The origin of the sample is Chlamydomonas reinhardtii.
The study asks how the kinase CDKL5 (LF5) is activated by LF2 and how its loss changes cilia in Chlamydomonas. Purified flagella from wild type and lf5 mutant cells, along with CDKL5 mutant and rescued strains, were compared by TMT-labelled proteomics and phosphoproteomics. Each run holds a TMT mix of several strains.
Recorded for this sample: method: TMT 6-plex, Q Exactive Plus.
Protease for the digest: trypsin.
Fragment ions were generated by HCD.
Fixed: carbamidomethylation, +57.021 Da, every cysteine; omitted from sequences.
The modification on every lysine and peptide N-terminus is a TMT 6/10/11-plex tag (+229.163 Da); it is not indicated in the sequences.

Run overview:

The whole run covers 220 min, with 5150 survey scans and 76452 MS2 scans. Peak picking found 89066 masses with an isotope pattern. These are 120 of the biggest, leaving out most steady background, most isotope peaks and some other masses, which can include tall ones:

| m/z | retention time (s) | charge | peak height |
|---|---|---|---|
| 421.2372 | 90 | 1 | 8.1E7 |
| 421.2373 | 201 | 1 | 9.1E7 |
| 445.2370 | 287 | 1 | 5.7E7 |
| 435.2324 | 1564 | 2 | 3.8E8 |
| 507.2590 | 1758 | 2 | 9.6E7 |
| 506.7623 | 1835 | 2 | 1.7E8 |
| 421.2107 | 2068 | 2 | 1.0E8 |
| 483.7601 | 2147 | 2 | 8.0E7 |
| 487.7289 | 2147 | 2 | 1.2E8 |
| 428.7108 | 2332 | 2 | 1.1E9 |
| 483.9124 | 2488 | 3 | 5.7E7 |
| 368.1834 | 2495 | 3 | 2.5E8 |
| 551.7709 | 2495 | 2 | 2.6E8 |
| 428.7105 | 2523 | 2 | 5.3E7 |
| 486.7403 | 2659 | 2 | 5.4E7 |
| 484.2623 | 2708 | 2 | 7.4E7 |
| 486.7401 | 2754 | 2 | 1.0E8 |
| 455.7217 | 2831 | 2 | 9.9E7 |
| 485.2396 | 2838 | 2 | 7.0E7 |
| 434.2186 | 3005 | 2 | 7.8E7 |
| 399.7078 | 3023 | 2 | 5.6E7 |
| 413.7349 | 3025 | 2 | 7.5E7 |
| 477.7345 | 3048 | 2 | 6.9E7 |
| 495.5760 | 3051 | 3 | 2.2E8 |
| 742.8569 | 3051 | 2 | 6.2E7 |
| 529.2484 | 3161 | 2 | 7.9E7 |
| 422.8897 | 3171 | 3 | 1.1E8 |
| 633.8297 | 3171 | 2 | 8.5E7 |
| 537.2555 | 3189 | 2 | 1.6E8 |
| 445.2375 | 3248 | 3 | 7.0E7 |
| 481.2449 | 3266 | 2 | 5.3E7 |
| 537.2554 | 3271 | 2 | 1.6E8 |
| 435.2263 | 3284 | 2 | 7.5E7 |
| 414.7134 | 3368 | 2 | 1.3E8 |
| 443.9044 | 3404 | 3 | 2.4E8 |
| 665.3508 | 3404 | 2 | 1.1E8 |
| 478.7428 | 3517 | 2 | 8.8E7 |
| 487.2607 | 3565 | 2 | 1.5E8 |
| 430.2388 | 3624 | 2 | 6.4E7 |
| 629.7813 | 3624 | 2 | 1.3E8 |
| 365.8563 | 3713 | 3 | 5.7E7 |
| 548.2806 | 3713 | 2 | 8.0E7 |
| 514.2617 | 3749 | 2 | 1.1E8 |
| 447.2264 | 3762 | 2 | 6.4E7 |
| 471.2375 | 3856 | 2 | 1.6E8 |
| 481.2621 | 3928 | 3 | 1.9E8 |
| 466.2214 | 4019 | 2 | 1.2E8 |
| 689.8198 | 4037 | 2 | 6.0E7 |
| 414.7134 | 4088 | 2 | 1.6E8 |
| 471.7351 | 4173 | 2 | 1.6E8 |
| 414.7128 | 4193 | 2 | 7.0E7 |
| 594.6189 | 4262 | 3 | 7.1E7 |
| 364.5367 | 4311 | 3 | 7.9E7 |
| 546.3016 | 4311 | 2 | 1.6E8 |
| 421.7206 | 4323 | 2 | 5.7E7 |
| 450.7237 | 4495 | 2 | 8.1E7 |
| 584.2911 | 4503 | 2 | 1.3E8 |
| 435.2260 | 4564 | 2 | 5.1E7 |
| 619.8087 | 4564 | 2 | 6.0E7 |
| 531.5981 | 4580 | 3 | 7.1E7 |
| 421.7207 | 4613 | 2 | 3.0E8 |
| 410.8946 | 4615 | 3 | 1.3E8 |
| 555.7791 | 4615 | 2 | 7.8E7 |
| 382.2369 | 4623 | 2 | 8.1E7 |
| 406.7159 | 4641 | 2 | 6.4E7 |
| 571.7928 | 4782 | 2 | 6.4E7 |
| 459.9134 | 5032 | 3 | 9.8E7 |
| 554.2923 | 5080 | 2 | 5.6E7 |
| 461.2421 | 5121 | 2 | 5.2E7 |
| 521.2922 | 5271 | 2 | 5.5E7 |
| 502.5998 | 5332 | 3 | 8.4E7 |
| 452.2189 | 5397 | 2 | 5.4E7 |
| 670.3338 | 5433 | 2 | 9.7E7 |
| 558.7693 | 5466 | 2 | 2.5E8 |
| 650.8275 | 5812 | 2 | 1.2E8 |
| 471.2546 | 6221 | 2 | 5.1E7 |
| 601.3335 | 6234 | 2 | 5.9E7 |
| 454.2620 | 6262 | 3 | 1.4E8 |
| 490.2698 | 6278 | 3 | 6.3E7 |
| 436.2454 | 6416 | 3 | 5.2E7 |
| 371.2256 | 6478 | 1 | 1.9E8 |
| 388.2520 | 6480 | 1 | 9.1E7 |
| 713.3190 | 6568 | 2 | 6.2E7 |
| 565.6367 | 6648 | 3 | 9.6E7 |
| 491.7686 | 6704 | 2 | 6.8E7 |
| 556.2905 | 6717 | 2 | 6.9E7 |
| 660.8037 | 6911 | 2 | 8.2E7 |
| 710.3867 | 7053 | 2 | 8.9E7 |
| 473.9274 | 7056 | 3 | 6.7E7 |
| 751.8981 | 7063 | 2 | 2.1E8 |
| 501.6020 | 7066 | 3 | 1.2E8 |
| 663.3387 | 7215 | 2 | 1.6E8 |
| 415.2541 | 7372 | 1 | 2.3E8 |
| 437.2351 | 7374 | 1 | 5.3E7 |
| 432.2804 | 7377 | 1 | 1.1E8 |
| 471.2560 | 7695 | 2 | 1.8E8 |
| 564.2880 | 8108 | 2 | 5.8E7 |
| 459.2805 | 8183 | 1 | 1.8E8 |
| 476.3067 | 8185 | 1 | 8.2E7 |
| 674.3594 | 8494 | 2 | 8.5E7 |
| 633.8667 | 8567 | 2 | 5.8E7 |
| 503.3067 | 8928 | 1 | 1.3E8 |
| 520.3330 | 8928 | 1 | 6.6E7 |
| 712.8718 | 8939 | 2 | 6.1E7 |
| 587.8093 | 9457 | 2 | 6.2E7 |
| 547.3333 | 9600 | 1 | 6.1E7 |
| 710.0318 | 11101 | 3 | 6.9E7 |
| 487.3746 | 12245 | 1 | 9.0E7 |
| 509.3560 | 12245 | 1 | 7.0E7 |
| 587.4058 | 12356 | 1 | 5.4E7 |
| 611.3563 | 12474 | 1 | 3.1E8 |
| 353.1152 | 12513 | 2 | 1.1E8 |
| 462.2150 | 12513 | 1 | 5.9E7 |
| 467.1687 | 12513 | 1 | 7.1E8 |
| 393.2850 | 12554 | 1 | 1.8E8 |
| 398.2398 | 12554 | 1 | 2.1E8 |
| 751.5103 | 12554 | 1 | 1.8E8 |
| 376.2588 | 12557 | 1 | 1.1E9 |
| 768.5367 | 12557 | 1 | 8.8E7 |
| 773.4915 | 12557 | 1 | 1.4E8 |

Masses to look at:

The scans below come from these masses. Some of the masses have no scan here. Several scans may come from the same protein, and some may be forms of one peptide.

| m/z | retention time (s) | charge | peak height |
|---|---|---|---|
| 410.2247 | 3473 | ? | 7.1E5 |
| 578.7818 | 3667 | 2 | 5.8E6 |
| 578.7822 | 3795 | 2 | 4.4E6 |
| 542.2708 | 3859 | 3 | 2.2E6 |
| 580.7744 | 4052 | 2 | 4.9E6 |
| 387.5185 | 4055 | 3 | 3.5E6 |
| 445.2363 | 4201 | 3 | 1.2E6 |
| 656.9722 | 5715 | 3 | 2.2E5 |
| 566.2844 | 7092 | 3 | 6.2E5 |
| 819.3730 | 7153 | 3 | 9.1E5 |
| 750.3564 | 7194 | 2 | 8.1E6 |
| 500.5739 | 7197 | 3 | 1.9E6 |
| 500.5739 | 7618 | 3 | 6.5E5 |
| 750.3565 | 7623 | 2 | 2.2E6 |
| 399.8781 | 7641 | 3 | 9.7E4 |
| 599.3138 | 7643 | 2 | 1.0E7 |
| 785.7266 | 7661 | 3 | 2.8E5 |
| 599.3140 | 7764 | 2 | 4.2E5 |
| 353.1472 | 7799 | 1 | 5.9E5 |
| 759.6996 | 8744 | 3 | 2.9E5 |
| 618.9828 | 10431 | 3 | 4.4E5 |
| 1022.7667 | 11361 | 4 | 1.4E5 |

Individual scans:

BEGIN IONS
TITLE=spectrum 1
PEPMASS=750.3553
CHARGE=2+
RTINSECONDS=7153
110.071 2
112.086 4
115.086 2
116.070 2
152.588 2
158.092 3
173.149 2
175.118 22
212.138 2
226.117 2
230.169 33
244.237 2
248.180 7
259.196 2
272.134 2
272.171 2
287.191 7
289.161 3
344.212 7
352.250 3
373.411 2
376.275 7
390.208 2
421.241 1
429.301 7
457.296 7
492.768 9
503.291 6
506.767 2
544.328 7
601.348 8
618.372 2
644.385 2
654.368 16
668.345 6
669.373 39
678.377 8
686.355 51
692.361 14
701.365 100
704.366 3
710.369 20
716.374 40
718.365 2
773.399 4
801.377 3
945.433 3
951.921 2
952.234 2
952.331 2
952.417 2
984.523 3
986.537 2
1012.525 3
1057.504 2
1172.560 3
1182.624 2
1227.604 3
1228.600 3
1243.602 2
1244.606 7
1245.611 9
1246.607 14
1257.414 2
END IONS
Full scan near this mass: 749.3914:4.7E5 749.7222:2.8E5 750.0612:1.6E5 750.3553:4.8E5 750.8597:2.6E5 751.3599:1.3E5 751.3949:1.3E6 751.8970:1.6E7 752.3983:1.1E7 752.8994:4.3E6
Best match: GGLSGDGGS[+79.9663]LTNR - very strong
Peaks accounted for:
701.365: p-H3PO4²⁺
686.355: y_7-H3PO4
716.374: b_6
230.169: intact tag
175.118: y_1
601.348: b_5
344.212: b_2
544.328: b_4
457.296: b_3
429.301: a_3
287.191: b_1
503.291: y_4
112.086: immonium R-NH3
773.399: b_7
1012.525: b_10-H3PO4
945.433: y_10-H3PO4
158.092: y_1-NH3
801.377: y_8-H3PO4
1228.600: b_12-H3PO4 13C
289.161: y_2
1227.604: b_12-H3PO4
272.134: y_2-NH3
390.208: y_3
259.196: a_1

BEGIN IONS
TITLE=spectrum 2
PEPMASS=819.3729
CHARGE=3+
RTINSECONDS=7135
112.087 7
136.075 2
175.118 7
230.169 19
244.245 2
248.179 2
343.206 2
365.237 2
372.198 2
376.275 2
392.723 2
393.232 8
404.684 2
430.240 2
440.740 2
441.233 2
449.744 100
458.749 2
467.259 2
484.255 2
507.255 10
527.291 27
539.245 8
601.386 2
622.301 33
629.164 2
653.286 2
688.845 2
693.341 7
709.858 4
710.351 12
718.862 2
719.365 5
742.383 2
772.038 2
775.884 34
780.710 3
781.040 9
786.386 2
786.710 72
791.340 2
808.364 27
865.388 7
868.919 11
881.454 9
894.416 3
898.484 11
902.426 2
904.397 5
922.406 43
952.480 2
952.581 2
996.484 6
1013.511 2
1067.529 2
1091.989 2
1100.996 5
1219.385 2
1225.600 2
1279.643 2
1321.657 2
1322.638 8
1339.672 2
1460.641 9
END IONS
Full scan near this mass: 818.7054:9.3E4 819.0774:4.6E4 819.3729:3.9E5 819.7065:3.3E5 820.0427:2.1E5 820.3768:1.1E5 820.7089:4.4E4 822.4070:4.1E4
Best match: YNDADGGPPGT[+79.9663]AN[+0.9840]GGTRPSVSR - strong
Peaks accounted for:
449.744: y_9-H2O²⁺
786.710: p-H3PO4³⁺
922.406: b_7
775.884: y_17-H3PO4²⁺
622.301: b_3
808.364: b_5
527.291: y_5-H2O
230.169: intact tag
868.919: y_19-H3PO4²⁺
898.484: y_9-H2O
507.255: y_10-H2O²⁺
393.232: b_1
693.341: b_4
175.118: y_1
865.388: b_6
112.087: immonium R-NH3
904.397: b_7-H2O
894.416: a_7
365.237: a_1
718.862: y_15-H3PO4²⁺
1339.672: y_14-H3PO4
372.198: int(GGTR)
430.240: y_8²⁺
791.340: b_5-NH3
136.075: immonium Y
1013.511: y_10-H2O
458.749: y_9²⁺
392.723: y_7-H2O²⁺
343.206: y_3-H2O

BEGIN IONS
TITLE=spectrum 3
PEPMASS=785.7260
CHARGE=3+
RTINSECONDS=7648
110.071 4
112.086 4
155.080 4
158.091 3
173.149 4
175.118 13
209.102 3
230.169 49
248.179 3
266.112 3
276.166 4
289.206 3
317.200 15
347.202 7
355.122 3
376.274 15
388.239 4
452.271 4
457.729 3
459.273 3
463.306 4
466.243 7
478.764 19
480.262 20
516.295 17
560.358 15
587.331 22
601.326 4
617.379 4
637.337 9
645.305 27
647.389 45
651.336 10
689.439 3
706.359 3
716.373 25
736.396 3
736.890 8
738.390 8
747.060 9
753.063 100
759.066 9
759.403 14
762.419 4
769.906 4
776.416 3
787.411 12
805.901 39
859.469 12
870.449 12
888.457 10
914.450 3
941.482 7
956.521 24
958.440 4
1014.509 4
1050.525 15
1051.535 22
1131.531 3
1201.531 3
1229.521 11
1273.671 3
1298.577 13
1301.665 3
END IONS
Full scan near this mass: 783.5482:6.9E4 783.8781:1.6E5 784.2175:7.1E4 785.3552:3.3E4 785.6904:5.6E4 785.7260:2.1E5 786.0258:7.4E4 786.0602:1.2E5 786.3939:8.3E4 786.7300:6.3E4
Best match: SYPES[+79.9663]RPTTAPPDSPSK - strong
Peaks accounted for:
753.063: p-H3PO4³⁺
230.169: intact tag
647.389: y_4
805.901: b_13-H3PO4²⁺
956.521: y_7
480.262: b_2
478.764: y_7²⁺
560.358: y_3
317.200: b_1
376.274: y_1
859.469: y_6
651.336: b_10-H3PO4²⁺
466.243: b_6-H3PO4²⁺
762.419: y_5
112.086: immonium R-NH3
452.271: a_2
463.306: y_2
776.416: y_13-H3PO4²⁺
1301.665: b_10-H3PO4
289.206: a_1
706.359: b_4

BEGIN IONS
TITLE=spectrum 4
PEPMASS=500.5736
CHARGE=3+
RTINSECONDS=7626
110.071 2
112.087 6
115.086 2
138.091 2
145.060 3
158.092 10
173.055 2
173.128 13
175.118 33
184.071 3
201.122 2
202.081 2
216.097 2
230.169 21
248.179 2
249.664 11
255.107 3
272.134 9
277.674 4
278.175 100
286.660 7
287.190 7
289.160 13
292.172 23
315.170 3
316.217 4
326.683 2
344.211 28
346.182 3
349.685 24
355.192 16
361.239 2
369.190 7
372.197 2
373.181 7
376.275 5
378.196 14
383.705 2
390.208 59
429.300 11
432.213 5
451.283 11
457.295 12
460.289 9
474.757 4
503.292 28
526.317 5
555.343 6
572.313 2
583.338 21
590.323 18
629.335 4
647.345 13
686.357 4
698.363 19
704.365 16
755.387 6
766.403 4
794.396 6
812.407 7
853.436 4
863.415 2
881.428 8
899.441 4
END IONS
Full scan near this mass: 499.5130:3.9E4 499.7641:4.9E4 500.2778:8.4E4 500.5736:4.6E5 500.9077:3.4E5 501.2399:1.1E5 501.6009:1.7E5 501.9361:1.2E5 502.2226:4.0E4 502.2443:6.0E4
Same neutral mass as scan 1, at another charge, but 8 min later. A modification may sit on another residue here, which would move the fragments between the two sites. Shared peaks include that scan's b_1, b_2, b_3, y_1, y_2, y_3 and y_4.
Best match: GGLS[+79.9663]GDGGSLTNR - very strong
Peaks accounted for:
390.208: y_3
175.118: y_1
344.211: b_2
503.292: y_4
230.169: intact tag
583.338: b_5-H3PO4
698.363: b_6-H3PO4
590.323: y_5
704.365: y_7
647.345: y_6
173.128: int(SL-CO)
289.160: y_2
457.295: b_3
429.300: a_3
158.092: y_1-NH3
272.134: y_2-NH3
286.660: y_5-H2O²⁺
373.181: y_3-NH3
287.190: b_1
812.407: b_8-H3PO4
112.087: immonium R-NH3
755.387: b_7-H3PO4
526.317: b_4-H3PO4
629.335: y_6-H2O
316.217: a_2
899.441: b_9-H3PO4
686.357: y_7-H2O
315.170: y_6-H2O²⁺
184.071: int(GGS-H2O)
145.060: int(GS)
216.097: int(TN)
372.197: y_3-H2O
572.313: y_5-H2O
173.055: int(GD)
201.122: int(SL)
202.081: int(GGS)

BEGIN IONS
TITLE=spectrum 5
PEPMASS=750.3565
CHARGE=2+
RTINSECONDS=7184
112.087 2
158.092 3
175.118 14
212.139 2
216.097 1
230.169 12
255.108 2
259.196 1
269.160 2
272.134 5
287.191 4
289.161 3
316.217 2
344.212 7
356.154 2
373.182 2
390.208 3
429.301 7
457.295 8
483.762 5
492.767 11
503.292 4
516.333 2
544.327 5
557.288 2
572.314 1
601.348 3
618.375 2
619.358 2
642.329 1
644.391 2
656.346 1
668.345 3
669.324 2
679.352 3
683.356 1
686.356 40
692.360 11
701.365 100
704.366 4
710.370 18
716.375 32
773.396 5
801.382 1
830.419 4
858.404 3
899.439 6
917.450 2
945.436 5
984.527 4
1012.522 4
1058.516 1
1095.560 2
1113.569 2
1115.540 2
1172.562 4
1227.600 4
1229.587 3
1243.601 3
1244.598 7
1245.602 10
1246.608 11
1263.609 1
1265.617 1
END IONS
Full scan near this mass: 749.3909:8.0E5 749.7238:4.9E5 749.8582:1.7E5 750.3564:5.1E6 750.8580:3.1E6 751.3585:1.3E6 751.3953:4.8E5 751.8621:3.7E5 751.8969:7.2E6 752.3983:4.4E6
Same neutral mass as scan 4, at another charge, but 7 min earlier. A modification may sit on another residue here, which would move the fragments between the two sites. The peaks in common include scan 4's b_1, b_2, b_3, y_1, y_2, y_3 and y_4.
Best match: GGLSGDGGS[+79.9663]LTNR - very strong
Peaks accounted for:
701.365: p-H3PO4²⁺
686.356: y_7-H3PO4
716.375: b_6
175.118: y_1
230.169: intact tag
457.295: b_3
429.301: a_3
344.212: b_2
899.439: b_9-H3PO4
544.327: b_4
272.134: y_2-NH3
945.436: y_10-H3PO4
773.396: b_7
287.191: b_1
503.292: y_4
1012.522: b_10-H3PO4
830.419: b_8
289.161: y_2
390.208: y_3
601.348: b_5
158.092: y_1-NH3
858.404: y_9-H3PO4
112.087: immonium R-NH3
1115.540: y_12-H3PO4
1113.569: b_11-H3PO4
373.182: y_3-NH3
316.217: a_2
516.333: a_4
572.314: y_5-H3PO4
259.196: a_1
801.382: y_8-H3PO4
216.097: int(TN)
1058.516: y_11-H3PO4

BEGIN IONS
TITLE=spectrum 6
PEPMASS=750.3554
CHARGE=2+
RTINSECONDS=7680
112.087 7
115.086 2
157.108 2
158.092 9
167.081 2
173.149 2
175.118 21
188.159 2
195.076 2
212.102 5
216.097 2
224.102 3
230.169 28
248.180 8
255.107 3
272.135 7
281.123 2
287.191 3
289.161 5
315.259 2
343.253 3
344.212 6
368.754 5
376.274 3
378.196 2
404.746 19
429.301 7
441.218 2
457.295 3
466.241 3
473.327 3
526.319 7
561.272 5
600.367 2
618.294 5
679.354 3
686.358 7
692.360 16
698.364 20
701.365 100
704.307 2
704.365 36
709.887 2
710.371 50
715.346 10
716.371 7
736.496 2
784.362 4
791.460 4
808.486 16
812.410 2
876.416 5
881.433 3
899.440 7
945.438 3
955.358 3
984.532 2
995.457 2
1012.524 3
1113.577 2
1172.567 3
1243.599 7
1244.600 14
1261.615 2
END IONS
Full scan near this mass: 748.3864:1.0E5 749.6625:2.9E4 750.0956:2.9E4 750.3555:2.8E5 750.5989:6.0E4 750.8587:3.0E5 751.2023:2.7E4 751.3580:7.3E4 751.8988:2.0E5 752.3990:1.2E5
The same precursor as scan 1, but 9 min later. A modification may sit on another residue here, which would move the fragments between the two sites. The peaks in common include that scan's b_1, b_2, b_3, y_1 and y_2.
Best match: GGLS[+79.9663]GDGGSLTNR - very strong
Peaks accounted for:
701.365: p-H3PO4²⁺
704.365: y_7
230.169: intact tag
175.118: y_1
698.364: b_6-H3PO4
158.092: y_1-NH3
429.301: a_3
686.358: y_7-H2O
899.440: b_9-H3PO4
526.319: b_4-H3PO4
112.087: immonium R-NH3
272.135: y_2-NH3
344.212: b_2
876.416: y_9
289.161: y_2
945.438: y_10-H3PO4
457.295: b_3
1012.524: b_10-H3PO4
287.191: b_1
812.410: b_8-H3PO4
1113.577: b_11-H3PO4
216.097: int(TN)
157.108: y_1-H2O

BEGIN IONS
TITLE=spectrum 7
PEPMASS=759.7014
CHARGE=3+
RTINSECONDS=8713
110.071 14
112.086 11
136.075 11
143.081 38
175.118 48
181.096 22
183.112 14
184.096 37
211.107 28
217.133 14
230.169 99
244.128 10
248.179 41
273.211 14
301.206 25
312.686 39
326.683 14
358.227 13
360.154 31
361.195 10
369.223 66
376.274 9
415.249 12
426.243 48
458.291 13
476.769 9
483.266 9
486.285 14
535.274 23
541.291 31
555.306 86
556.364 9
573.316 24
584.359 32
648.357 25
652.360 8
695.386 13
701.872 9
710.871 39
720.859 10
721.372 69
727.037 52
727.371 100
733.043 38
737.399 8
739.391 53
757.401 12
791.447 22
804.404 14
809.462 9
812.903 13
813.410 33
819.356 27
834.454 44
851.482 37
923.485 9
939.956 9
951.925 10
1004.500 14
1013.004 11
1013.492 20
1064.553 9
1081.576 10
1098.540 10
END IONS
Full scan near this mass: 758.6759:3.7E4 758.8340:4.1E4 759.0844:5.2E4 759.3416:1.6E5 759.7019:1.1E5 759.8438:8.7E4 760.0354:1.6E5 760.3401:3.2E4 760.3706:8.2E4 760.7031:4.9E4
Best match: AGGAS[+79.9663]PSPFDETPASARPPR - strong; alternatively AGGASPS[+79.9663]PFDETPASARPPR - very weak
These differ only in where the modification sits.
Peaks accounted for (first sequence):
727.371: p-H3PO4³⁺ 13C
230.169: intact tag
555.306: b_5-H3PO4
369.223: y_3
739.391: b_7-H3PO4
727.037: p-H3PO4³⁺
426.243: y_8²⁺
175.118: y_1
834.454: y_8-NH3
851.482: y_8
360.154: int(PFD)
541.291: y_10²⁺
819.356: b_7-H2O
301.206: b_1
486.285: b_4
273.211: a_1
358.227: b_2
458.291: a_4
812.903: y_15²⁺
415.249: b_3
112.086: immonium R-NH3
1081.576: y_10
1098.540: b_10-H3PO4
951.925: y_18-NH3²⁺
720.859: y_13²⁺
476.769: y_9²⁺
1064.553: y_10-NH3
939.956: y_19-H3PO4²⁺
483.266: int(PASAR)
652.360: b_6-H3PO4
737.399: y_7-NH3

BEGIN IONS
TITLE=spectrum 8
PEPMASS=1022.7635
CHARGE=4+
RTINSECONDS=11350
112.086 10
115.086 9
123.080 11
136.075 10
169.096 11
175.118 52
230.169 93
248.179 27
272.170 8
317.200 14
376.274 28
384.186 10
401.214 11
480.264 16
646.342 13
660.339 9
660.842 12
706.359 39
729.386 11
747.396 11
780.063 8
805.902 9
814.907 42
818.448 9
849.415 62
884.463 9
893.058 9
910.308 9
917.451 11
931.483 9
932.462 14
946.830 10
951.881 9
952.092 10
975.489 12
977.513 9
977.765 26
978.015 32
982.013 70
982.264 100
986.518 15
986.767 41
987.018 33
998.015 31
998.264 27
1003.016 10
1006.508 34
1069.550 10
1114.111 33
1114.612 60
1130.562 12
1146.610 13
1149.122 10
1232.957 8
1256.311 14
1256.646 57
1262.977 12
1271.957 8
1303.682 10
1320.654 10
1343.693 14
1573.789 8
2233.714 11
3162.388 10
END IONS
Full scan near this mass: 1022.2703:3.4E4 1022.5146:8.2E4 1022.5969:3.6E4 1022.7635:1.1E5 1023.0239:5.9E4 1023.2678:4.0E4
Best match: SYPESRPTTAPPDS[+79.9663]PSKLQTSPAIYM[+15.9949]GALSPER with an M+2 precursor - moderate; alternatively SYPESRPTTAPPDS[+79.9663]PSKLQ[+0.9840]TSPAIYM[+15.9949]GALSPER with an M+1 precursor - very weak; alternatively SYPESRPTTAPPDSPSKLQTS[+79.9663]PAIYM[+15.9949]GALSPER with an M+2 precursor - very weak
Peaks accounted for (first sequence):
230.169: intact tag
849.415: b_14-H3PO4²⁺
175.118: y_1
814.907: b_13²⁺
706.359: b_4
480.264: b_2
932.462: b_6-NH3
1343.693: y_13-CH4SO
317.200: b_1
660.842: b_10²⁺ 13C
975.489: y_9-CH4SO
1130.562: b_8-NH3
401.214: y_3
729.386: y_7
384.186: y_3-NH3
112.086: immonium R-NH3
136.075: immonium Y
1320.654: y_12
805.902: b_13-H2O²⁺
660.339: b_10²⁺
931.483: b_6-H2O

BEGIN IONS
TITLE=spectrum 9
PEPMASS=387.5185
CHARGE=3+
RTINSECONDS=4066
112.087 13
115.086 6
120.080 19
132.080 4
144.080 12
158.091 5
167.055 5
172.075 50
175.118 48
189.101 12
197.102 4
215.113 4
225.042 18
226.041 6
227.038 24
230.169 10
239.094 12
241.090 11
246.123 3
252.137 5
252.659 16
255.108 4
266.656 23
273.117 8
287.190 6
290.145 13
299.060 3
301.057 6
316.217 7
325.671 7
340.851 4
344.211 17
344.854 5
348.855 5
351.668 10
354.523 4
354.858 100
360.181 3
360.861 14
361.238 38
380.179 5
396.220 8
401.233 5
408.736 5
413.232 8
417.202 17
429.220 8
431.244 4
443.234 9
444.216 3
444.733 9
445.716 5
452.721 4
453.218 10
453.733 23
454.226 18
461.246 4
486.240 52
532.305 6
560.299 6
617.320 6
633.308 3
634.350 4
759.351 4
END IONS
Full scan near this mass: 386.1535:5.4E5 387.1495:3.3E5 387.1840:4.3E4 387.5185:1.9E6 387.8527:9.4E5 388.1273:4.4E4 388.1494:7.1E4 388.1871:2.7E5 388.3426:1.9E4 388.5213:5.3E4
Best match: GGS[+79.9663]FGRDR - very strong
Peaks accounted for:
354.858: p-H3PO4³⁺
486.240: y_4-NH3
175.118: y_1
120.080: immonium F
344.211: b_2
112.087: immonium R-NH3
290.145: y_2
230.169: intact tag
444.733: b_7-H3PO4²⁺
413.232: b_3-H3PO4
429.220: y_3-NH3
273.117: y_2-NH3
325.671: y_5²⁺
316.217: a_2
560.299: b_4-H3PO4
617.320: b_5-H3PO4
287.190: b_1
252.137: y_4²⁺
158.091: y_1-NH3
215.113: y_3-NH3²⁺
360.181: y_6-H3PO4²⁺
633.308: y_5-NH3

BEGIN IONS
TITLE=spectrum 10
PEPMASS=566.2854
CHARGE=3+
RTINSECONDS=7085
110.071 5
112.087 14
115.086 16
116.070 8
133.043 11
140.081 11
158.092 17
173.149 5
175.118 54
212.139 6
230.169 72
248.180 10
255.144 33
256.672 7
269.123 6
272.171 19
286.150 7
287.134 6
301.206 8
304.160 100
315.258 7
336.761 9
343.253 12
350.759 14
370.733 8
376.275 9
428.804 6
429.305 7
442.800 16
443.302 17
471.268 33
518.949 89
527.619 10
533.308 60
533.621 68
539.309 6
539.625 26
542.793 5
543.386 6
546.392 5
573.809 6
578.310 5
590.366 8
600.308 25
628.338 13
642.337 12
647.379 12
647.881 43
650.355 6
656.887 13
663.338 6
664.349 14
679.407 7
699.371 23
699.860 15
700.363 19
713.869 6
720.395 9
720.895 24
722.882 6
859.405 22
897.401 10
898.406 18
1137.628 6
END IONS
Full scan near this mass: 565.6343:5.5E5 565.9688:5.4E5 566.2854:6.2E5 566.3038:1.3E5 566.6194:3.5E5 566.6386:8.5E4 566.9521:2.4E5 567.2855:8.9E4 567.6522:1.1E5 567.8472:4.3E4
Best match: AT[+79.9663]SLRCVEAQPR - weak; alternatively ATS[+79.9663]LRCVEAQPR - very weak
These differ only in where the modification sits.
Peaks accounted for (first sequence):
230.169: intact tag
533.621: p-H3PO4³⁺
175.118: y_1
255.144: y_2-NH3
471.268: y_4
600.308: y_5
699.371: y_6
859.405: y_7
272.171: y_2
158.092: y_1-NH3
112.087: immonium R-NH3
664.349: b_10-H3PO4²⁺
133.043: immonium C(cam)
370.733: b_5-H3PO4²⁺
301.206: b_1

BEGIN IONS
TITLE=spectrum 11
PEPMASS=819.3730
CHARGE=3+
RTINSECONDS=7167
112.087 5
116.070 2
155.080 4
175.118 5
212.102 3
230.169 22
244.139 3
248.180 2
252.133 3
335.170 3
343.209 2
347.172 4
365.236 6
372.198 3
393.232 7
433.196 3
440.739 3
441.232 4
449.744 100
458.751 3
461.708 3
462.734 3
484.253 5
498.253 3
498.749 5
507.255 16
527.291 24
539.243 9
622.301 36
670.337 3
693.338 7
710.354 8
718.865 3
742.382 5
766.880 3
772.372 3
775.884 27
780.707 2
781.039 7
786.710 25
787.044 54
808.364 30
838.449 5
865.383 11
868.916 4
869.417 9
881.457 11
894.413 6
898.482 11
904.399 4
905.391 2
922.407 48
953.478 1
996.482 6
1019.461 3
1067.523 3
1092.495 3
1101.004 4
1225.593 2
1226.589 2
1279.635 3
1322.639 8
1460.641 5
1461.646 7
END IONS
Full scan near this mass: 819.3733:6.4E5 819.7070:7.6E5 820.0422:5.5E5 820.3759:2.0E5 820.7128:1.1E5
The same precursor as scan 2. A modification may sit on another residue here, which would move the fragments between the two sites. Shared peaks include that scan's b_1, b_3, b_4, b_5, b_6, b_7 and y_1.
Best match: YNDADGGPPGTAN[+0.9840]GGT[+79.9663]RPSVSR - strong
Peaks accounted for:
449.744: y_9-H3PO4²⁺
787.044: p-H3PO4³⁺ 13C
922.407: b_7
622.301: b_3
808.364: b_5
775.884: y_17-H3PO4²⁺
786.710: p-H3PO4³⁺
527.291: y_5-H2O
230.169: intact tag
507.255: y_10-H3PO4²⁺
898.482: y_9-H3PO4
865.383: b_6
539.243: int(PPGTAN[+0.9840])
393.232: b_1
693.338: b_4
1461.646: b_13 13C
365.236: a_1
894.413: a_7
1460.641: b_13
175.118: y_1
112.087: immonium R-NH3
904.399: b_7-H2O
155.080: int(GP)
868.916: y_19-H3PO4²⁺
244.139: y_2-H2O
252.133: int(GPP)
433.196: y_7-NH3²⁺
718.865: y_15-H3PO4²⁺
212.102: int(GGP)
461.708: y_8-NH3²⁺
670.337: y_14-H3PO4²⁺
1019.461: b_8
343.209: y_3-H2O

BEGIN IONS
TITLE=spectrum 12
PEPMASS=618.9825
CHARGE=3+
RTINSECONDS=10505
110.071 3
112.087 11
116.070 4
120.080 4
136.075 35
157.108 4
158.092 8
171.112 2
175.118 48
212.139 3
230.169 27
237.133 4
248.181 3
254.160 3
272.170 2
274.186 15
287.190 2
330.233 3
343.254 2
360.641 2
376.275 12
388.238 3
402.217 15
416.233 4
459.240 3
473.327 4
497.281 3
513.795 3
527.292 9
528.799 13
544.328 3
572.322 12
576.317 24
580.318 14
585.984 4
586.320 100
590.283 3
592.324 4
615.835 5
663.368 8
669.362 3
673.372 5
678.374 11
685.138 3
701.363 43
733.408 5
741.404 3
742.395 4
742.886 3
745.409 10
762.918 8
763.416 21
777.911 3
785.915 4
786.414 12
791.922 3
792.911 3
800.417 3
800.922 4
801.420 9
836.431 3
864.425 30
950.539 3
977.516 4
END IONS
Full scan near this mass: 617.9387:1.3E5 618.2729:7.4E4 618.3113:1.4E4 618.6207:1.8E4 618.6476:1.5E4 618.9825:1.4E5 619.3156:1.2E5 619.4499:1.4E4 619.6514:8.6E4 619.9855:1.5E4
Best match: GDGLEYIPRPSS[+79.9663]VR - moderate; alternatively GDGLEYIPRPS[+79.9663]SVR - very weak
These differ only in where the modification sits.
Peaks accounted for (first sequence):
586.320: p-H3PO4³⁺
175.118: y_1
701.363: b_5
136.075: immonium Y
864.425: b_6
230.169: intact tag
274.186: y_2
402.217: b_2
528.799: y_9-H3PO4²⁺
572.322: b_4
678.374: y_12-H3PO4²⁺
112.087: immonium R-NH3
527.292: y_5-H3PO4
158.092: y_1-NH3
673.372: a_5
615.835: b_9²⁺
977.516: b_7
157.108: y_1-H2O
742.395: b_12-H3PO4²⁺
836.431: a_6
459.240: b_3
254.160: int(PR)
544.328: a_4
791.922: b_13-H3PO4²⁺
287.190: b_1
171.112: int(GL)

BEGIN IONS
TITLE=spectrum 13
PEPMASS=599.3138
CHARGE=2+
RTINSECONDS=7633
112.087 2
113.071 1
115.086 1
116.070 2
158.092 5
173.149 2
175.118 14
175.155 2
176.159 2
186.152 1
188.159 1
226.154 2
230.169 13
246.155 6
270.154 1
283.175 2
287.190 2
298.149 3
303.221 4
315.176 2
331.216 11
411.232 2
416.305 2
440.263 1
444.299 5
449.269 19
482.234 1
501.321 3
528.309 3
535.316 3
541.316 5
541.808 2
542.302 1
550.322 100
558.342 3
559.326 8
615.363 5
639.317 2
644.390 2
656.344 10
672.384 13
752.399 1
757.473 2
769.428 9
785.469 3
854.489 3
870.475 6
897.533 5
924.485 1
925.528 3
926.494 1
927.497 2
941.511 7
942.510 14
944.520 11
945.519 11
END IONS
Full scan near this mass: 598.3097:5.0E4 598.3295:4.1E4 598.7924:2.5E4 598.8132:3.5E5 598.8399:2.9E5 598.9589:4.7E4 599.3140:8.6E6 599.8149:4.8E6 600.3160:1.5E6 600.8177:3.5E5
Best match: TLGGGGLS[+79.9663]AR - very strong
Peaks accounted for:
550.322: p-H3PO4²⁺
175.118: y_1
672.384: b_6
230.169: intact tag
331.216: b_1
656.344: y_8-H3PO4
769.428: y_9-H3PO4
246.155: y_2
615.363: b_5
158.092: y_1-NH3
444.299: b_2
303.221: a_1
854.489: b_8-H3PO4
925.528: b_9-H3PO4
558.342: b_4
785.469: b_7
501.321: b_3
757.473: a_7
416.305: a_2
112.087: immonium R-NH3
644.390: a_6
315.176: y_3-H3PO4
542.302: y_6-H3PO4

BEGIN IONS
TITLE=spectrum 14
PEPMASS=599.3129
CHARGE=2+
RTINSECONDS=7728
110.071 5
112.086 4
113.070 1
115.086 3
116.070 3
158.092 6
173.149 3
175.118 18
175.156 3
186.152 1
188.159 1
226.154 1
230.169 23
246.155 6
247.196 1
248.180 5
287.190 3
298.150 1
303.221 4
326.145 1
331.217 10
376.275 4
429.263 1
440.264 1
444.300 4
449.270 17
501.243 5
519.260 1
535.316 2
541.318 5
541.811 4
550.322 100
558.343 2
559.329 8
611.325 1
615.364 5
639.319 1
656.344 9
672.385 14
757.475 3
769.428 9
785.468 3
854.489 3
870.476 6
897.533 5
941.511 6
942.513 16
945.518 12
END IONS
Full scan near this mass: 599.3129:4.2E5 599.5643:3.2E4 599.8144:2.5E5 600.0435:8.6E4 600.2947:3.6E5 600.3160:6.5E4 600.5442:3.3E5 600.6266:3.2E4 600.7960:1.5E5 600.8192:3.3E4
Same precursor as scan 13, but 2 min later. Recurring here: scan 13's b_1, b_2, b_4, b_5, b_6, b_7, y_1 and y_2.
Best match: TLGGGGLS[+79.9663]AR - very strong
Peaks accounted for:
550.322: p-H3PO4²⁺
230.169: intact tag
175.118: y_1
672.385: b_6
331.217: b_1
769.428: y_9-H3PO4
656.344: y_8-H3PO4
158.092: y_1-NH3
246.155: y_2
615.364: b_5
303.221: a_1
444.300: b_2
112.086: immonium R-NH3
757.475: a_7
854.489: b_8-H3PO4
785.468: b_7
558.343: b_4

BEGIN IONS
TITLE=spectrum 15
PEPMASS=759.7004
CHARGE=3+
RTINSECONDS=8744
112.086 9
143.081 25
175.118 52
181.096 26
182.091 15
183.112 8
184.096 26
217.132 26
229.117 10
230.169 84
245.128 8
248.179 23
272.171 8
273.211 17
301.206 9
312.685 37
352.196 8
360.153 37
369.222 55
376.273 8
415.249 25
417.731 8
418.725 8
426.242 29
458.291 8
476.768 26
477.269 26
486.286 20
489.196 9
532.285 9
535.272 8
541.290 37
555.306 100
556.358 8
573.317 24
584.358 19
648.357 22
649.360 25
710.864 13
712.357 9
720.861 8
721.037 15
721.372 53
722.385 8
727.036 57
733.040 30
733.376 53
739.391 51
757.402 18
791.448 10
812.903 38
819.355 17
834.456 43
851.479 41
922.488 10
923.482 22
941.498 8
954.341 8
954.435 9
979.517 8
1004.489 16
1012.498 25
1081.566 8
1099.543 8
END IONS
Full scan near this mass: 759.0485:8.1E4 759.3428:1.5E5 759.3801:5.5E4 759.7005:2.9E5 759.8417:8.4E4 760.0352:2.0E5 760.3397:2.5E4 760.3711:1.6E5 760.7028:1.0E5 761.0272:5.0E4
The same precursor as scan 7. Recurring here: scan 7's y_3, y_8, y_8²⁺, y_9²⁺, y_10, y_10²⁺, y_13²⁺ and y_15²⁺.
Best match: AGGAS[+79.9663]PSPFDETPASARPPR - strong; alternatively AGGASPS[+79.9663]PFDETPASARPPR - very weak
These differ only in where the modification sits.
Peaks accounted for (first sequence):
555.306: b_5-H3PO4
230.169: intact tag
727.036: p-H3PO4³⁺
369.222: y_3
175.118: y_1
739.391: b_7-H3PO4
834.456: y_8-NH3
851.479: y_8
812.903: y_15²⁺
360.153: int(PFD)
541.290: y_10²⁺
426.242: y_8²⁺
477.269: y_9²⁺ 13C
476.768: y_9²⁺
217.132: int(PF-CO)
415.249: b_3
486.286: b_4
819.355: b_7-H2O
273.211: a_1
112.086: immonium R-NH3
532.285: y_10-H2O²⁺
489.196: int(PFDE)
301.206: b_1
1081.566: y_10
458.291: a_4
720.861: y_13²⁺
272.171: y_2
245.128: int(PF)
417.731: y_8-NH3²⁺
352.196: y_3-NH3

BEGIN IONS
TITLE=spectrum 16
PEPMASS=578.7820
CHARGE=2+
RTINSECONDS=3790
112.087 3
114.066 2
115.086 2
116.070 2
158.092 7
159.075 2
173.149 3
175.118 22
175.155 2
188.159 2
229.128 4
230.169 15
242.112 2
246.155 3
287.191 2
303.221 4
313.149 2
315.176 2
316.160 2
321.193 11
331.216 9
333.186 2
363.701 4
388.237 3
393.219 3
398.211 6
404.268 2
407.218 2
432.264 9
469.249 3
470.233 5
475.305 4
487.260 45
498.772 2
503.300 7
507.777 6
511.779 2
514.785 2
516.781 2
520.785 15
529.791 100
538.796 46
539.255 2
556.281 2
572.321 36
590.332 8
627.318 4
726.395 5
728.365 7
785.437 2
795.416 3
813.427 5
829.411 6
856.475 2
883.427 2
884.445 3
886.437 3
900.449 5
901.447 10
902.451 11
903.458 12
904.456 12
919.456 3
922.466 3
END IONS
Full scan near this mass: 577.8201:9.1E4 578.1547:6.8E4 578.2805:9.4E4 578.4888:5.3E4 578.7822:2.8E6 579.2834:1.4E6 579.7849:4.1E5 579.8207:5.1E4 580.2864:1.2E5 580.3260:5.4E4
Best match: TTAS[+79.9663]PGSAR - very strong
Peaks accounted for:
529.791: p-H3PO4²⁺
487.260: y_5
572.321: b_4-H3PO4
175.118: y_1
230.169: intact tag
432.264: b_2
331.216: b_1
158.092: y_1-NH3
503.300: b_3
728.365: y_8-H3PO4
470.233: y_5-NH3
813.427: b_7-H3PO4
726.395: b_6-H3PO4
627.318: y_7-H3PO4
303.221: a_1
229.128: y_2-NH3
475.305: a_3
112.087: immonium R-NH3
246.155: y_2
469.249: y_5-H2O
556.281: y_6-H3PO4
242.112: int(PGS)
316.160: y_3-NH3
159.075: int(SA)
404.268: a_2
333.186: y_3
315.176: y_3-H2O
313.149: int(PGSA)

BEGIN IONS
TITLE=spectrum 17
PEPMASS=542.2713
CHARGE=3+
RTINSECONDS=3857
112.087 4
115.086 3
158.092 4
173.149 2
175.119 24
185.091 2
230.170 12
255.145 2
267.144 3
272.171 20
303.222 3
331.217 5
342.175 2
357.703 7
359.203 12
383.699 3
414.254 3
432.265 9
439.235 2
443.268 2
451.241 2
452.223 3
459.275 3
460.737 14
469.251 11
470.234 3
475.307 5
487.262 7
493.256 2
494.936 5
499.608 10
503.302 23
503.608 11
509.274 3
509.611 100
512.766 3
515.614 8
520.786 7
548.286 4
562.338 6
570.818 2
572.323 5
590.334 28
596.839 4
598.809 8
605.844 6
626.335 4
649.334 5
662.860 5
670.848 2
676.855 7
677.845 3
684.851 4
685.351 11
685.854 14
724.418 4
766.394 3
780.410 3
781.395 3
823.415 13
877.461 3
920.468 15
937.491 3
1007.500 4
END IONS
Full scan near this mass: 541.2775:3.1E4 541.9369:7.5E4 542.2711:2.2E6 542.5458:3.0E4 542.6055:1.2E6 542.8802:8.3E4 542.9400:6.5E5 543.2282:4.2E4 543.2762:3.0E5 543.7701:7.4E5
Compared with scan 16, the neutral mass is about 468.24 Da heavier. The peaks in common include that scan's b_1, b_2, b_3 and y_1.
Best match: TTASPGS[+79.9663]ARQPSR - strong
Peaks accounted for:
509.611: p-H3PO4³⁺
590.334: b_4
175.119: y_1
503.302: b_3
230.170: intact tag
359.203: y_3
469.251: y_4-H2O
432.265: b_2
598.809: y_12-H3PO4²⁺
676.855: b_12-H3PO4²⁺
520.786: b_9-H3PO4²⁺
487.262: y_4
357.703: y_6²⁺
562.338: a_4
572.323: b_4-H2O
331.217: b_1
475.307: a_3
626.335: y_5-NH3
158.092: y_1-NH3
112.087: immonium R-NH3
548.286: y_11-H3PO4²⁺
512.766: y_10-H3PO4²⁺
937.491: y_9-H3PO4
303.222: a_1
414.254: b_2-H2O
470.234: y_4-NH3
342.175: y_3-NH3
185.091: int(SP)

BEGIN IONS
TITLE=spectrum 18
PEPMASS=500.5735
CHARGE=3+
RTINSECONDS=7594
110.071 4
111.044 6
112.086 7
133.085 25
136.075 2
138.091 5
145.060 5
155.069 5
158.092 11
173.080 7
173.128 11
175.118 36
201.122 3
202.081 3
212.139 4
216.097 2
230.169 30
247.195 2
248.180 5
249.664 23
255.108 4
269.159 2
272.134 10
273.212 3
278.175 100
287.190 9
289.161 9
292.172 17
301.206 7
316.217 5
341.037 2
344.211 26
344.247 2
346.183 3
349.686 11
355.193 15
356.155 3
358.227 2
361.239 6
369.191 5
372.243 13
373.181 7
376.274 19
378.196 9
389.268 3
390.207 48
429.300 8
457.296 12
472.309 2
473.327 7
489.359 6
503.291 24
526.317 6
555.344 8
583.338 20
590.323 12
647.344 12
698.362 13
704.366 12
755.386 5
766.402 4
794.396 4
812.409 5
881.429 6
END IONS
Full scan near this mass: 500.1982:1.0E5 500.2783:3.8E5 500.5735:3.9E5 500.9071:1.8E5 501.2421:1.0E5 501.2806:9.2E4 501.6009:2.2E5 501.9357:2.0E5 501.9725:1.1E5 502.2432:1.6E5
Same neutral mass as scan 5, in a different charge state, but 7 min later. A modification may sit on another residue here, which would move the fragments between the two sites. Recurring here: scan 5's b_1, b_2, b_3, y_1, y_2, y_3 and y_4.
Best match: GGLS[+79.9663]GDGGSLTNR - very strong
Peaks accounted for:
390.207: y_3
175.118: y_1
230.169: intact tag
344.211: b_2
503.291: y_4
583.338: b_5-H3PO4
698.362: b_6-H3PO4
704.366: y_7
647.344: y_6
590.323: y_5
457.296: b_3
173.128: int(SL-CO)
158.092: y_1-NH3
272.134: y_2-NH3
289.161: y_2
287.190: b_1
429.300: a_3
373.181: y_3-NH3
112.086: immonium R-NH3
526.317: b_4-H3PO4
812.409: b_8-H3PO4
755.386: b_7-H3PO4
145.060: int(GS)
316.217: a_2
201.122: int(SL)
202.081: int(GGS)
216.097: int(TN)

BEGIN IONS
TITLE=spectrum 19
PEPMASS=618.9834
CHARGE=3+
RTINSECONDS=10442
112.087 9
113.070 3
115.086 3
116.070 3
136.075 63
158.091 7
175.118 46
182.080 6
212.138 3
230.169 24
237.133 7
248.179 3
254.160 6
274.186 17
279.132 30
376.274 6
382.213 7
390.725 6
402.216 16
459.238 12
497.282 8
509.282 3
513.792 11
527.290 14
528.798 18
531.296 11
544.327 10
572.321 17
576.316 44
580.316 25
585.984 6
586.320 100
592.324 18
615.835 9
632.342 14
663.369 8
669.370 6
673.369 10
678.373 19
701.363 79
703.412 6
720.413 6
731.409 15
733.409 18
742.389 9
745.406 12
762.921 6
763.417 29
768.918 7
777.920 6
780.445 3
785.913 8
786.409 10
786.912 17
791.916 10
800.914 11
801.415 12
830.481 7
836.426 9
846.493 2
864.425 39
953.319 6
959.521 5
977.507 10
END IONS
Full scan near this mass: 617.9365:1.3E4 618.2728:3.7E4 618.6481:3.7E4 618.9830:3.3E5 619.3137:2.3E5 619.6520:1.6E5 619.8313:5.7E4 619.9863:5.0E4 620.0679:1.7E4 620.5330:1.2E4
Best match: GDGLEYIPRPSS[+79.9663]VR - moderate; alternatively GDGLEYIPRPS[+79.9663]SVR - very weak
These differ only in where the modification sits.
Peaks accounted for (first sequence):
586.320: p-H3PO4³⁺
701.363: b_5
136.075: immonium Y
175.118: y_1
864.425: b_6
230.169: intact tag
678.373: y_12-H3PO4²⁺
528.798: y_9-H3PO4²⁺
274.186: y_2
572.321: b_4
402.216: b_2
527.290: y_5-H3PO4
459.238: b_3
977.507: b_7
544.327: a_4
791.916: b_13-H3PO4²⁺
673.369: a_5
742.389: b_12-H3PO4²⁺
112.087: immonium R-NH3
836.426: a_6
615.835: b_9²⁺
158.091: y_1-NH3
390.725: y_7-H3PO4²⁺
254.160: int(PR)
780.445: y_7-H3PO4

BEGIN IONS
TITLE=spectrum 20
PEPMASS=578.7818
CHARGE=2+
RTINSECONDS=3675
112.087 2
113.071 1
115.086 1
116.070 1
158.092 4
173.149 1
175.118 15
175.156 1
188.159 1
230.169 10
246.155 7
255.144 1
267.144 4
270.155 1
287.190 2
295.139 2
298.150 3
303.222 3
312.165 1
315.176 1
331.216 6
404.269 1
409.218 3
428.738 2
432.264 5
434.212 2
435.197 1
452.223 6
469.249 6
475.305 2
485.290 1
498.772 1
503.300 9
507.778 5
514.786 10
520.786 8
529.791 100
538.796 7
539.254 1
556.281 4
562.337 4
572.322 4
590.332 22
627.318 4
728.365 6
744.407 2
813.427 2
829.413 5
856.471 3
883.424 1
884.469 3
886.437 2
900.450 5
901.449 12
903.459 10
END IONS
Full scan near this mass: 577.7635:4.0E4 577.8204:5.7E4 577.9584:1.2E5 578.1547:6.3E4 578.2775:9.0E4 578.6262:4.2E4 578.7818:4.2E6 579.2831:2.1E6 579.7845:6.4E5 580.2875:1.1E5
Same precursor as scan 16, but 2 min earlier. A modification may sit on another residue here, which would move the fragments between the two sites. Recurring here: that scan's b_1, b_2, b_3, y_1 and y_2.
Best match: TTASPGS[+79.9663]AR - very strong
Peaks accounted for:
529.791: p-H3PO4²⁺
590.332: b_4
175.118: y_1
230.169: intact tag
503.300: b_3
246.155: y_2
331.216: b_1
728.365: y_8-H3PO4
469.249: y_5-H3PO4
432.264: b_2
627.318: y_7-H3PO4
562.337: a_4
572.322: b_4-H2O
158.092: y_1-NH3
556.281: y_6-H3PO4
303.222: a_1
884.469: b_8-H3PO4
813.427: b_7-H3PO4
475.305: a_3
744.407: b_6
112.087: immonium R-NH3
404.269: a_2
485.290: b_3-H2O
315.176: y_3-H3PO4

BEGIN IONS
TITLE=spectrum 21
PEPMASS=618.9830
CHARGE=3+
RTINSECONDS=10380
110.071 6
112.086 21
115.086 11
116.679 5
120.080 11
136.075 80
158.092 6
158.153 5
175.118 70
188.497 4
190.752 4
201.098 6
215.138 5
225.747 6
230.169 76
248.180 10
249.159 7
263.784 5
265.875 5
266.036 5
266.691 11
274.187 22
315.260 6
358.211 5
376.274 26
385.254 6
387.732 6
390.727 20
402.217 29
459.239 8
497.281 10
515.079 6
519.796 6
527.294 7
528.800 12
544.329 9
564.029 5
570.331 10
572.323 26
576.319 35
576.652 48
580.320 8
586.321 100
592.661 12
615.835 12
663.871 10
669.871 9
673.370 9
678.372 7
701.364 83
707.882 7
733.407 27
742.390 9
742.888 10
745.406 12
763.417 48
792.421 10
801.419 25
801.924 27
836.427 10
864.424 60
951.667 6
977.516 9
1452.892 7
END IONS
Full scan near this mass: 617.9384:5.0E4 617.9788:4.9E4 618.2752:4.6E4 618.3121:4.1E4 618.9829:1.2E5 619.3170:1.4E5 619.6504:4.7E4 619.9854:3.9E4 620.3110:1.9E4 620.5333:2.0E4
Best match: GDGLEYIPRPSS[+79.9663]VR - strong; alternatively GDGLEYIPRPS[+79.9663]SVR - very weak
These differ only in where the modification sits.
Peaks accounted for (first sequence):
586.321: p-H3PO4³⁺
701.364: b_5
136.075: immonium Y
230.169: intact tag
175.118: y_1
864.424: b_6
402.217: b_2
572.323: b_4
274.187: y_2
112.086: immonium R-NH3
390.727: y_7-H3PO4²⁺
528.800: y_9-H3PO4²⁺
615.835: b_9²⁺
836.427: a_6
742.888: b_12-H3PO4²⁺ 13C
977.516: b_7
673.370: a_5
544.329: a_4
742.390: b_12-H3PO4²⁺
459.239: b_3
527.294: y_5-H3PO4
678.372: y_12-H3PO4²⁺
707.882: b_11²⁺
158.092: y_1-NH3

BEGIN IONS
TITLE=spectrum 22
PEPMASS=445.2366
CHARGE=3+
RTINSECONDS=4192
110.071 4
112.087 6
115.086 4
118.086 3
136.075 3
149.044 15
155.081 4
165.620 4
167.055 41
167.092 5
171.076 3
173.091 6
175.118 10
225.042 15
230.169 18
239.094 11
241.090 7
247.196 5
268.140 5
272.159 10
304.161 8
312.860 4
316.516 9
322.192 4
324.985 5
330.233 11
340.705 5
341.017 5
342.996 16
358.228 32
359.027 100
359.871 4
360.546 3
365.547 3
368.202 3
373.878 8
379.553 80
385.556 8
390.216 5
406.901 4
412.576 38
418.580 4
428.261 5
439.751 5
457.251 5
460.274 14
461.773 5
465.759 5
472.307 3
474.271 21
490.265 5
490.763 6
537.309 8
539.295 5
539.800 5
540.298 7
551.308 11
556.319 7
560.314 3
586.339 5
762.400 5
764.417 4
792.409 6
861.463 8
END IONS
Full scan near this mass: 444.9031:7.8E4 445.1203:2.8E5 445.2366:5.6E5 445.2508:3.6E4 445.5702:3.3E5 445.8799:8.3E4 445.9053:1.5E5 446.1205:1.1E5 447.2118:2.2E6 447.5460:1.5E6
Best match: QPS[+79.9663]RQRPGV - moderate
Peaks accounted for:
412.576: p-H3PO4³⁺
358.228: b_1
230.169: intact tag
330.233: a_1
272.159: y_3
556.319: y_5
112.087: immonium R-NH3
340.705: b_4-H3PO4²⁺
539.295: y_5-NH3
428.261: y_4
439.751: y_8-H3PO4²⁺
118.086: y_1

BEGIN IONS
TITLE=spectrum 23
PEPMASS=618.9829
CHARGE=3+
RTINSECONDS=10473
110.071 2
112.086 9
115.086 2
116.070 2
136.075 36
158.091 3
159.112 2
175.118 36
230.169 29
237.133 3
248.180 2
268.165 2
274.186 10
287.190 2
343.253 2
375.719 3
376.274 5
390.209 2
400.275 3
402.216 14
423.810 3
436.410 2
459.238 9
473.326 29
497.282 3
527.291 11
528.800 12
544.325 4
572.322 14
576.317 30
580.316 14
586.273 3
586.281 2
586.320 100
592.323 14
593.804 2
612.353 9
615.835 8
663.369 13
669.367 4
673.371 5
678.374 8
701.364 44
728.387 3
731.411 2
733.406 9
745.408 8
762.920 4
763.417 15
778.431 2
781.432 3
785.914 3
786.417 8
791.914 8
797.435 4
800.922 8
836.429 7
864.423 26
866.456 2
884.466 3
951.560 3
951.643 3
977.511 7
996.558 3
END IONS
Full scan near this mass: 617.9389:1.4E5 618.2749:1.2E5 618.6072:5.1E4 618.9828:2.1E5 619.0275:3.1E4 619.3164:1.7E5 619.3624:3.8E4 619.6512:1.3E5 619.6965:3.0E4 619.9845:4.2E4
The same precursor as scan 21, but 2 min later. Recurring here: that scan's b_3, b_4, b_5, b_6, b_7, b_9²⁺, y_1 and y_2.
Best match: GDGLEYIPRPSS[+79.9663]VR - weak; alternatively GDGLEYIPRPS[+79.9663]SVR - weak
These differ only in where the modification sits.
Peaks accounted for (first sequence):
586.320: p-H3PO4³⁺
701.364: b_5
175.118: y_1
136.075: immonium Y
230.169: intact tag
864.423: b_6
572.322: b_4
402.216: b_2
528.800: y_9-H3PO4²⁺
527.291: y_5-H3PO4
274.186: y_2
459.238: b_3
112.086: immonium R-NH3
791.914: b_13-H3PO4²⁺
678.374: y_12-H3PO4²⁺
615.835: b_9²⁺
977.511: b_7
836.429: a_6
673.371: a_5
544.325: a_4
158.091: y_1-NH3
287.190: b_1

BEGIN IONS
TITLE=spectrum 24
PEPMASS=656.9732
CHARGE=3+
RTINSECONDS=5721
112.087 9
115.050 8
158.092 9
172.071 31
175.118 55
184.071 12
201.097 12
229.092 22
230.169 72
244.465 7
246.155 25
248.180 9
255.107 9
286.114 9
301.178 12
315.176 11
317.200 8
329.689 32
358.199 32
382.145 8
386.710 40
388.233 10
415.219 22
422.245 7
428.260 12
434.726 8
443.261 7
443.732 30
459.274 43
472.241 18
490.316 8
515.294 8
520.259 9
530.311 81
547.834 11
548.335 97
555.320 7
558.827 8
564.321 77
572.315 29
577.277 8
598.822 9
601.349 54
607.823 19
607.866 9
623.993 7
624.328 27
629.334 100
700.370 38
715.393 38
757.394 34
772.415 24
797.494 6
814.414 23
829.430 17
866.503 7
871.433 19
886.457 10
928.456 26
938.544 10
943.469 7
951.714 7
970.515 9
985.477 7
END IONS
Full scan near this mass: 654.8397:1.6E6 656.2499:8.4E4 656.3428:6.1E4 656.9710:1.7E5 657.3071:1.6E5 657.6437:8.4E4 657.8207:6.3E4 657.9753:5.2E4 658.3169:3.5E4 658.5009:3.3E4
Best match: SAAAAGGGGGGGGGGAGGSLS[+79.9663]AR - strong; alternatively SAAAAGGGGGGGGGGAGGS[+79.9663]LSAR - very weak
These differ only in where the modification sits.
Peaks accounted for (first sequence):
629.334: y_7-H3PO4
530.311: b_4
230.169: intact tag
175.118: y_1
601.349: b_5
459.274: b_3
715.393: b_7
700.370: y_8-H3PO4
757.394: y_9-H3PO4
172.071: int(GGG)
572.315: y_6-H3PO4
928.456: y_12-H3PO4
246.155: y_2
772.415: b_8
814.414: y_10-H3PO4
229.092: int(GGGG)
871.433: y_11-H3PO4
829.430: b_9
428.260: y_4-H3PO4
315.176: y_3-H3PO4
886.457: b_10
388.233: b_2
255.107: y_4-NH3²⁺
112.087: immonium R-NH3
158.092: y_1-NH3
515.294: y_5-H3PO4
115.050: int(GG)
317.200: b_1
943.469: b_11
985.477: y_13-H3PO4

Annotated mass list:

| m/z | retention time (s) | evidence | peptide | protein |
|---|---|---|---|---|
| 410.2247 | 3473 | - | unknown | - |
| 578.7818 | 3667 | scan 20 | TTASPGS[+79.9663]AR | Uncharacterized protein (A0A2K3D2J5) |
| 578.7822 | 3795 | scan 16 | TTAS[+79.9663]PGSAR | Uncharacterized protein (A0A2K3D2J5) |
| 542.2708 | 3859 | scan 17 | TTASPGS[+79.9663]ARQPSR | Uncharacterized protein (A0A2K3D2J5) |
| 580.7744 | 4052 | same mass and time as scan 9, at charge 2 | GGS[+79.9663]FGRDR | TOG domain-containing protein (A0A2K3DP87) |
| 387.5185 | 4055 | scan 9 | GGS[+79.9663]FGRDR | TOG domain-containing protein (A0A2K3DP87) |
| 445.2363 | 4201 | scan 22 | QPS[+79.9663]RQRPGV (uncertain) | Uncharacterized protein (A0A2K3D2J5), if the peptide is right |
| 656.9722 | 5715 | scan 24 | SAAAAGGGGGGGGGGAGGSLS[+79.9663]AR (site uncertain) | TOG domain-containing protein (A0A2K3DP87) |
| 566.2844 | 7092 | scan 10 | AT[+79.9663]SLRCVEAQPR (site uncertain) | Uncharacterized protein (A0A2K3D2J5) |
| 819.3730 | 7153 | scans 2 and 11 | YNDADGGPPGTAN[+0.9840]GGT[+79.9663]RPSVSR | Uncharacterized protein (A0A2K3D2J5) |
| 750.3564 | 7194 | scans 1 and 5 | GGLSGDGGS[+79.9663]LTNR | Uncharacterized protein (A0A2K3D2J5) |
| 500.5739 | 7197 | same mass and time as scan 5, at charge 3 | GGLSGDGGS[+79.9663]LTNR | Uncharacterized protein (A0A2K3D2J5) |
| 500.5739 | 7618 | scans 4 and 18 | GGLS[+79.9663]GDGGSLTNR | Uncharacterized protein (A0A2K3D2J5) |
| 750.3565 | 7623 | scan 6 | GGLS[+79.9663]GDGGSLTNR | Uncharacterized protein (A0A2K3D2J5) |
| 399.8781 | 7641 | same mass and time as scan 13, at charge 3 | TLGGGGLS[+79.9663]AR | Uncharacterized protein (A0A2K3D2J5) |
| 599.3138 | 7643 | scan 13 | TLGGGGLS[+79.9663]AR | Uncharacterized protein (A0A2K3D2J5) |
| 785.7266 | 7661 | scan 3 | SYPES[+79.9663]RPTTAPPDSPSK | Uncharacterized protein (A0A2K3D2J5) |
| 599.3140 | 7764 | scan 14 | TLGGGGLS[+79.9663]AR | Uncharacterized protein (A0A2K3D2J5) |
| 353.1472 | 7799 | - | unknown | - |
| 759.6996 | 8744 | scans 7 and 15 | AGGAS[+79.9663]PSPFDETPASARPPR (site uncertain) | TOG domain-containing protein (A0A2K3DP87) |
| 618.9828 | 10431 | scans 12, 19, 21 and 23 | GDGLEYIPRPSS[+79.9663]VR (site uncertain) | TOG domain-containing protein (A0A2K3DP87) |
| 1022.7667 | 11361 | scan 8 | SYPESRPTTAPPDS[+79.9663]PSKLQTSPAIYM[+15.9949]GALSPER with an M+2 precursor (modification uncertain) | Uncharacterized protein (A0A2K3D2J5) |

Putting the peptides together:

- Scans 1, 2, 3, 4, 5, 6, 8, 10, 11, 13, 14, 16, 17, 18 and 20: 8 peptides of Uncharacterized protein (CHLRE_12g511300v5, A0A2K3D2J5). These scans cover residues 67-99, 108-119, 418-439 and 446-481 of its 486 residues. Scan 22 may belong here too.
- Scans 7, 9, 12, 15, 19, 21, 23 and 24: 4 peptides of TOG domain-containing protein (CHLRE_06g278219v5, A0A2K3DP87). These scans cover residues 564-577, 751-770, 1260-1282 and 1539-1546 of its 1560 residues.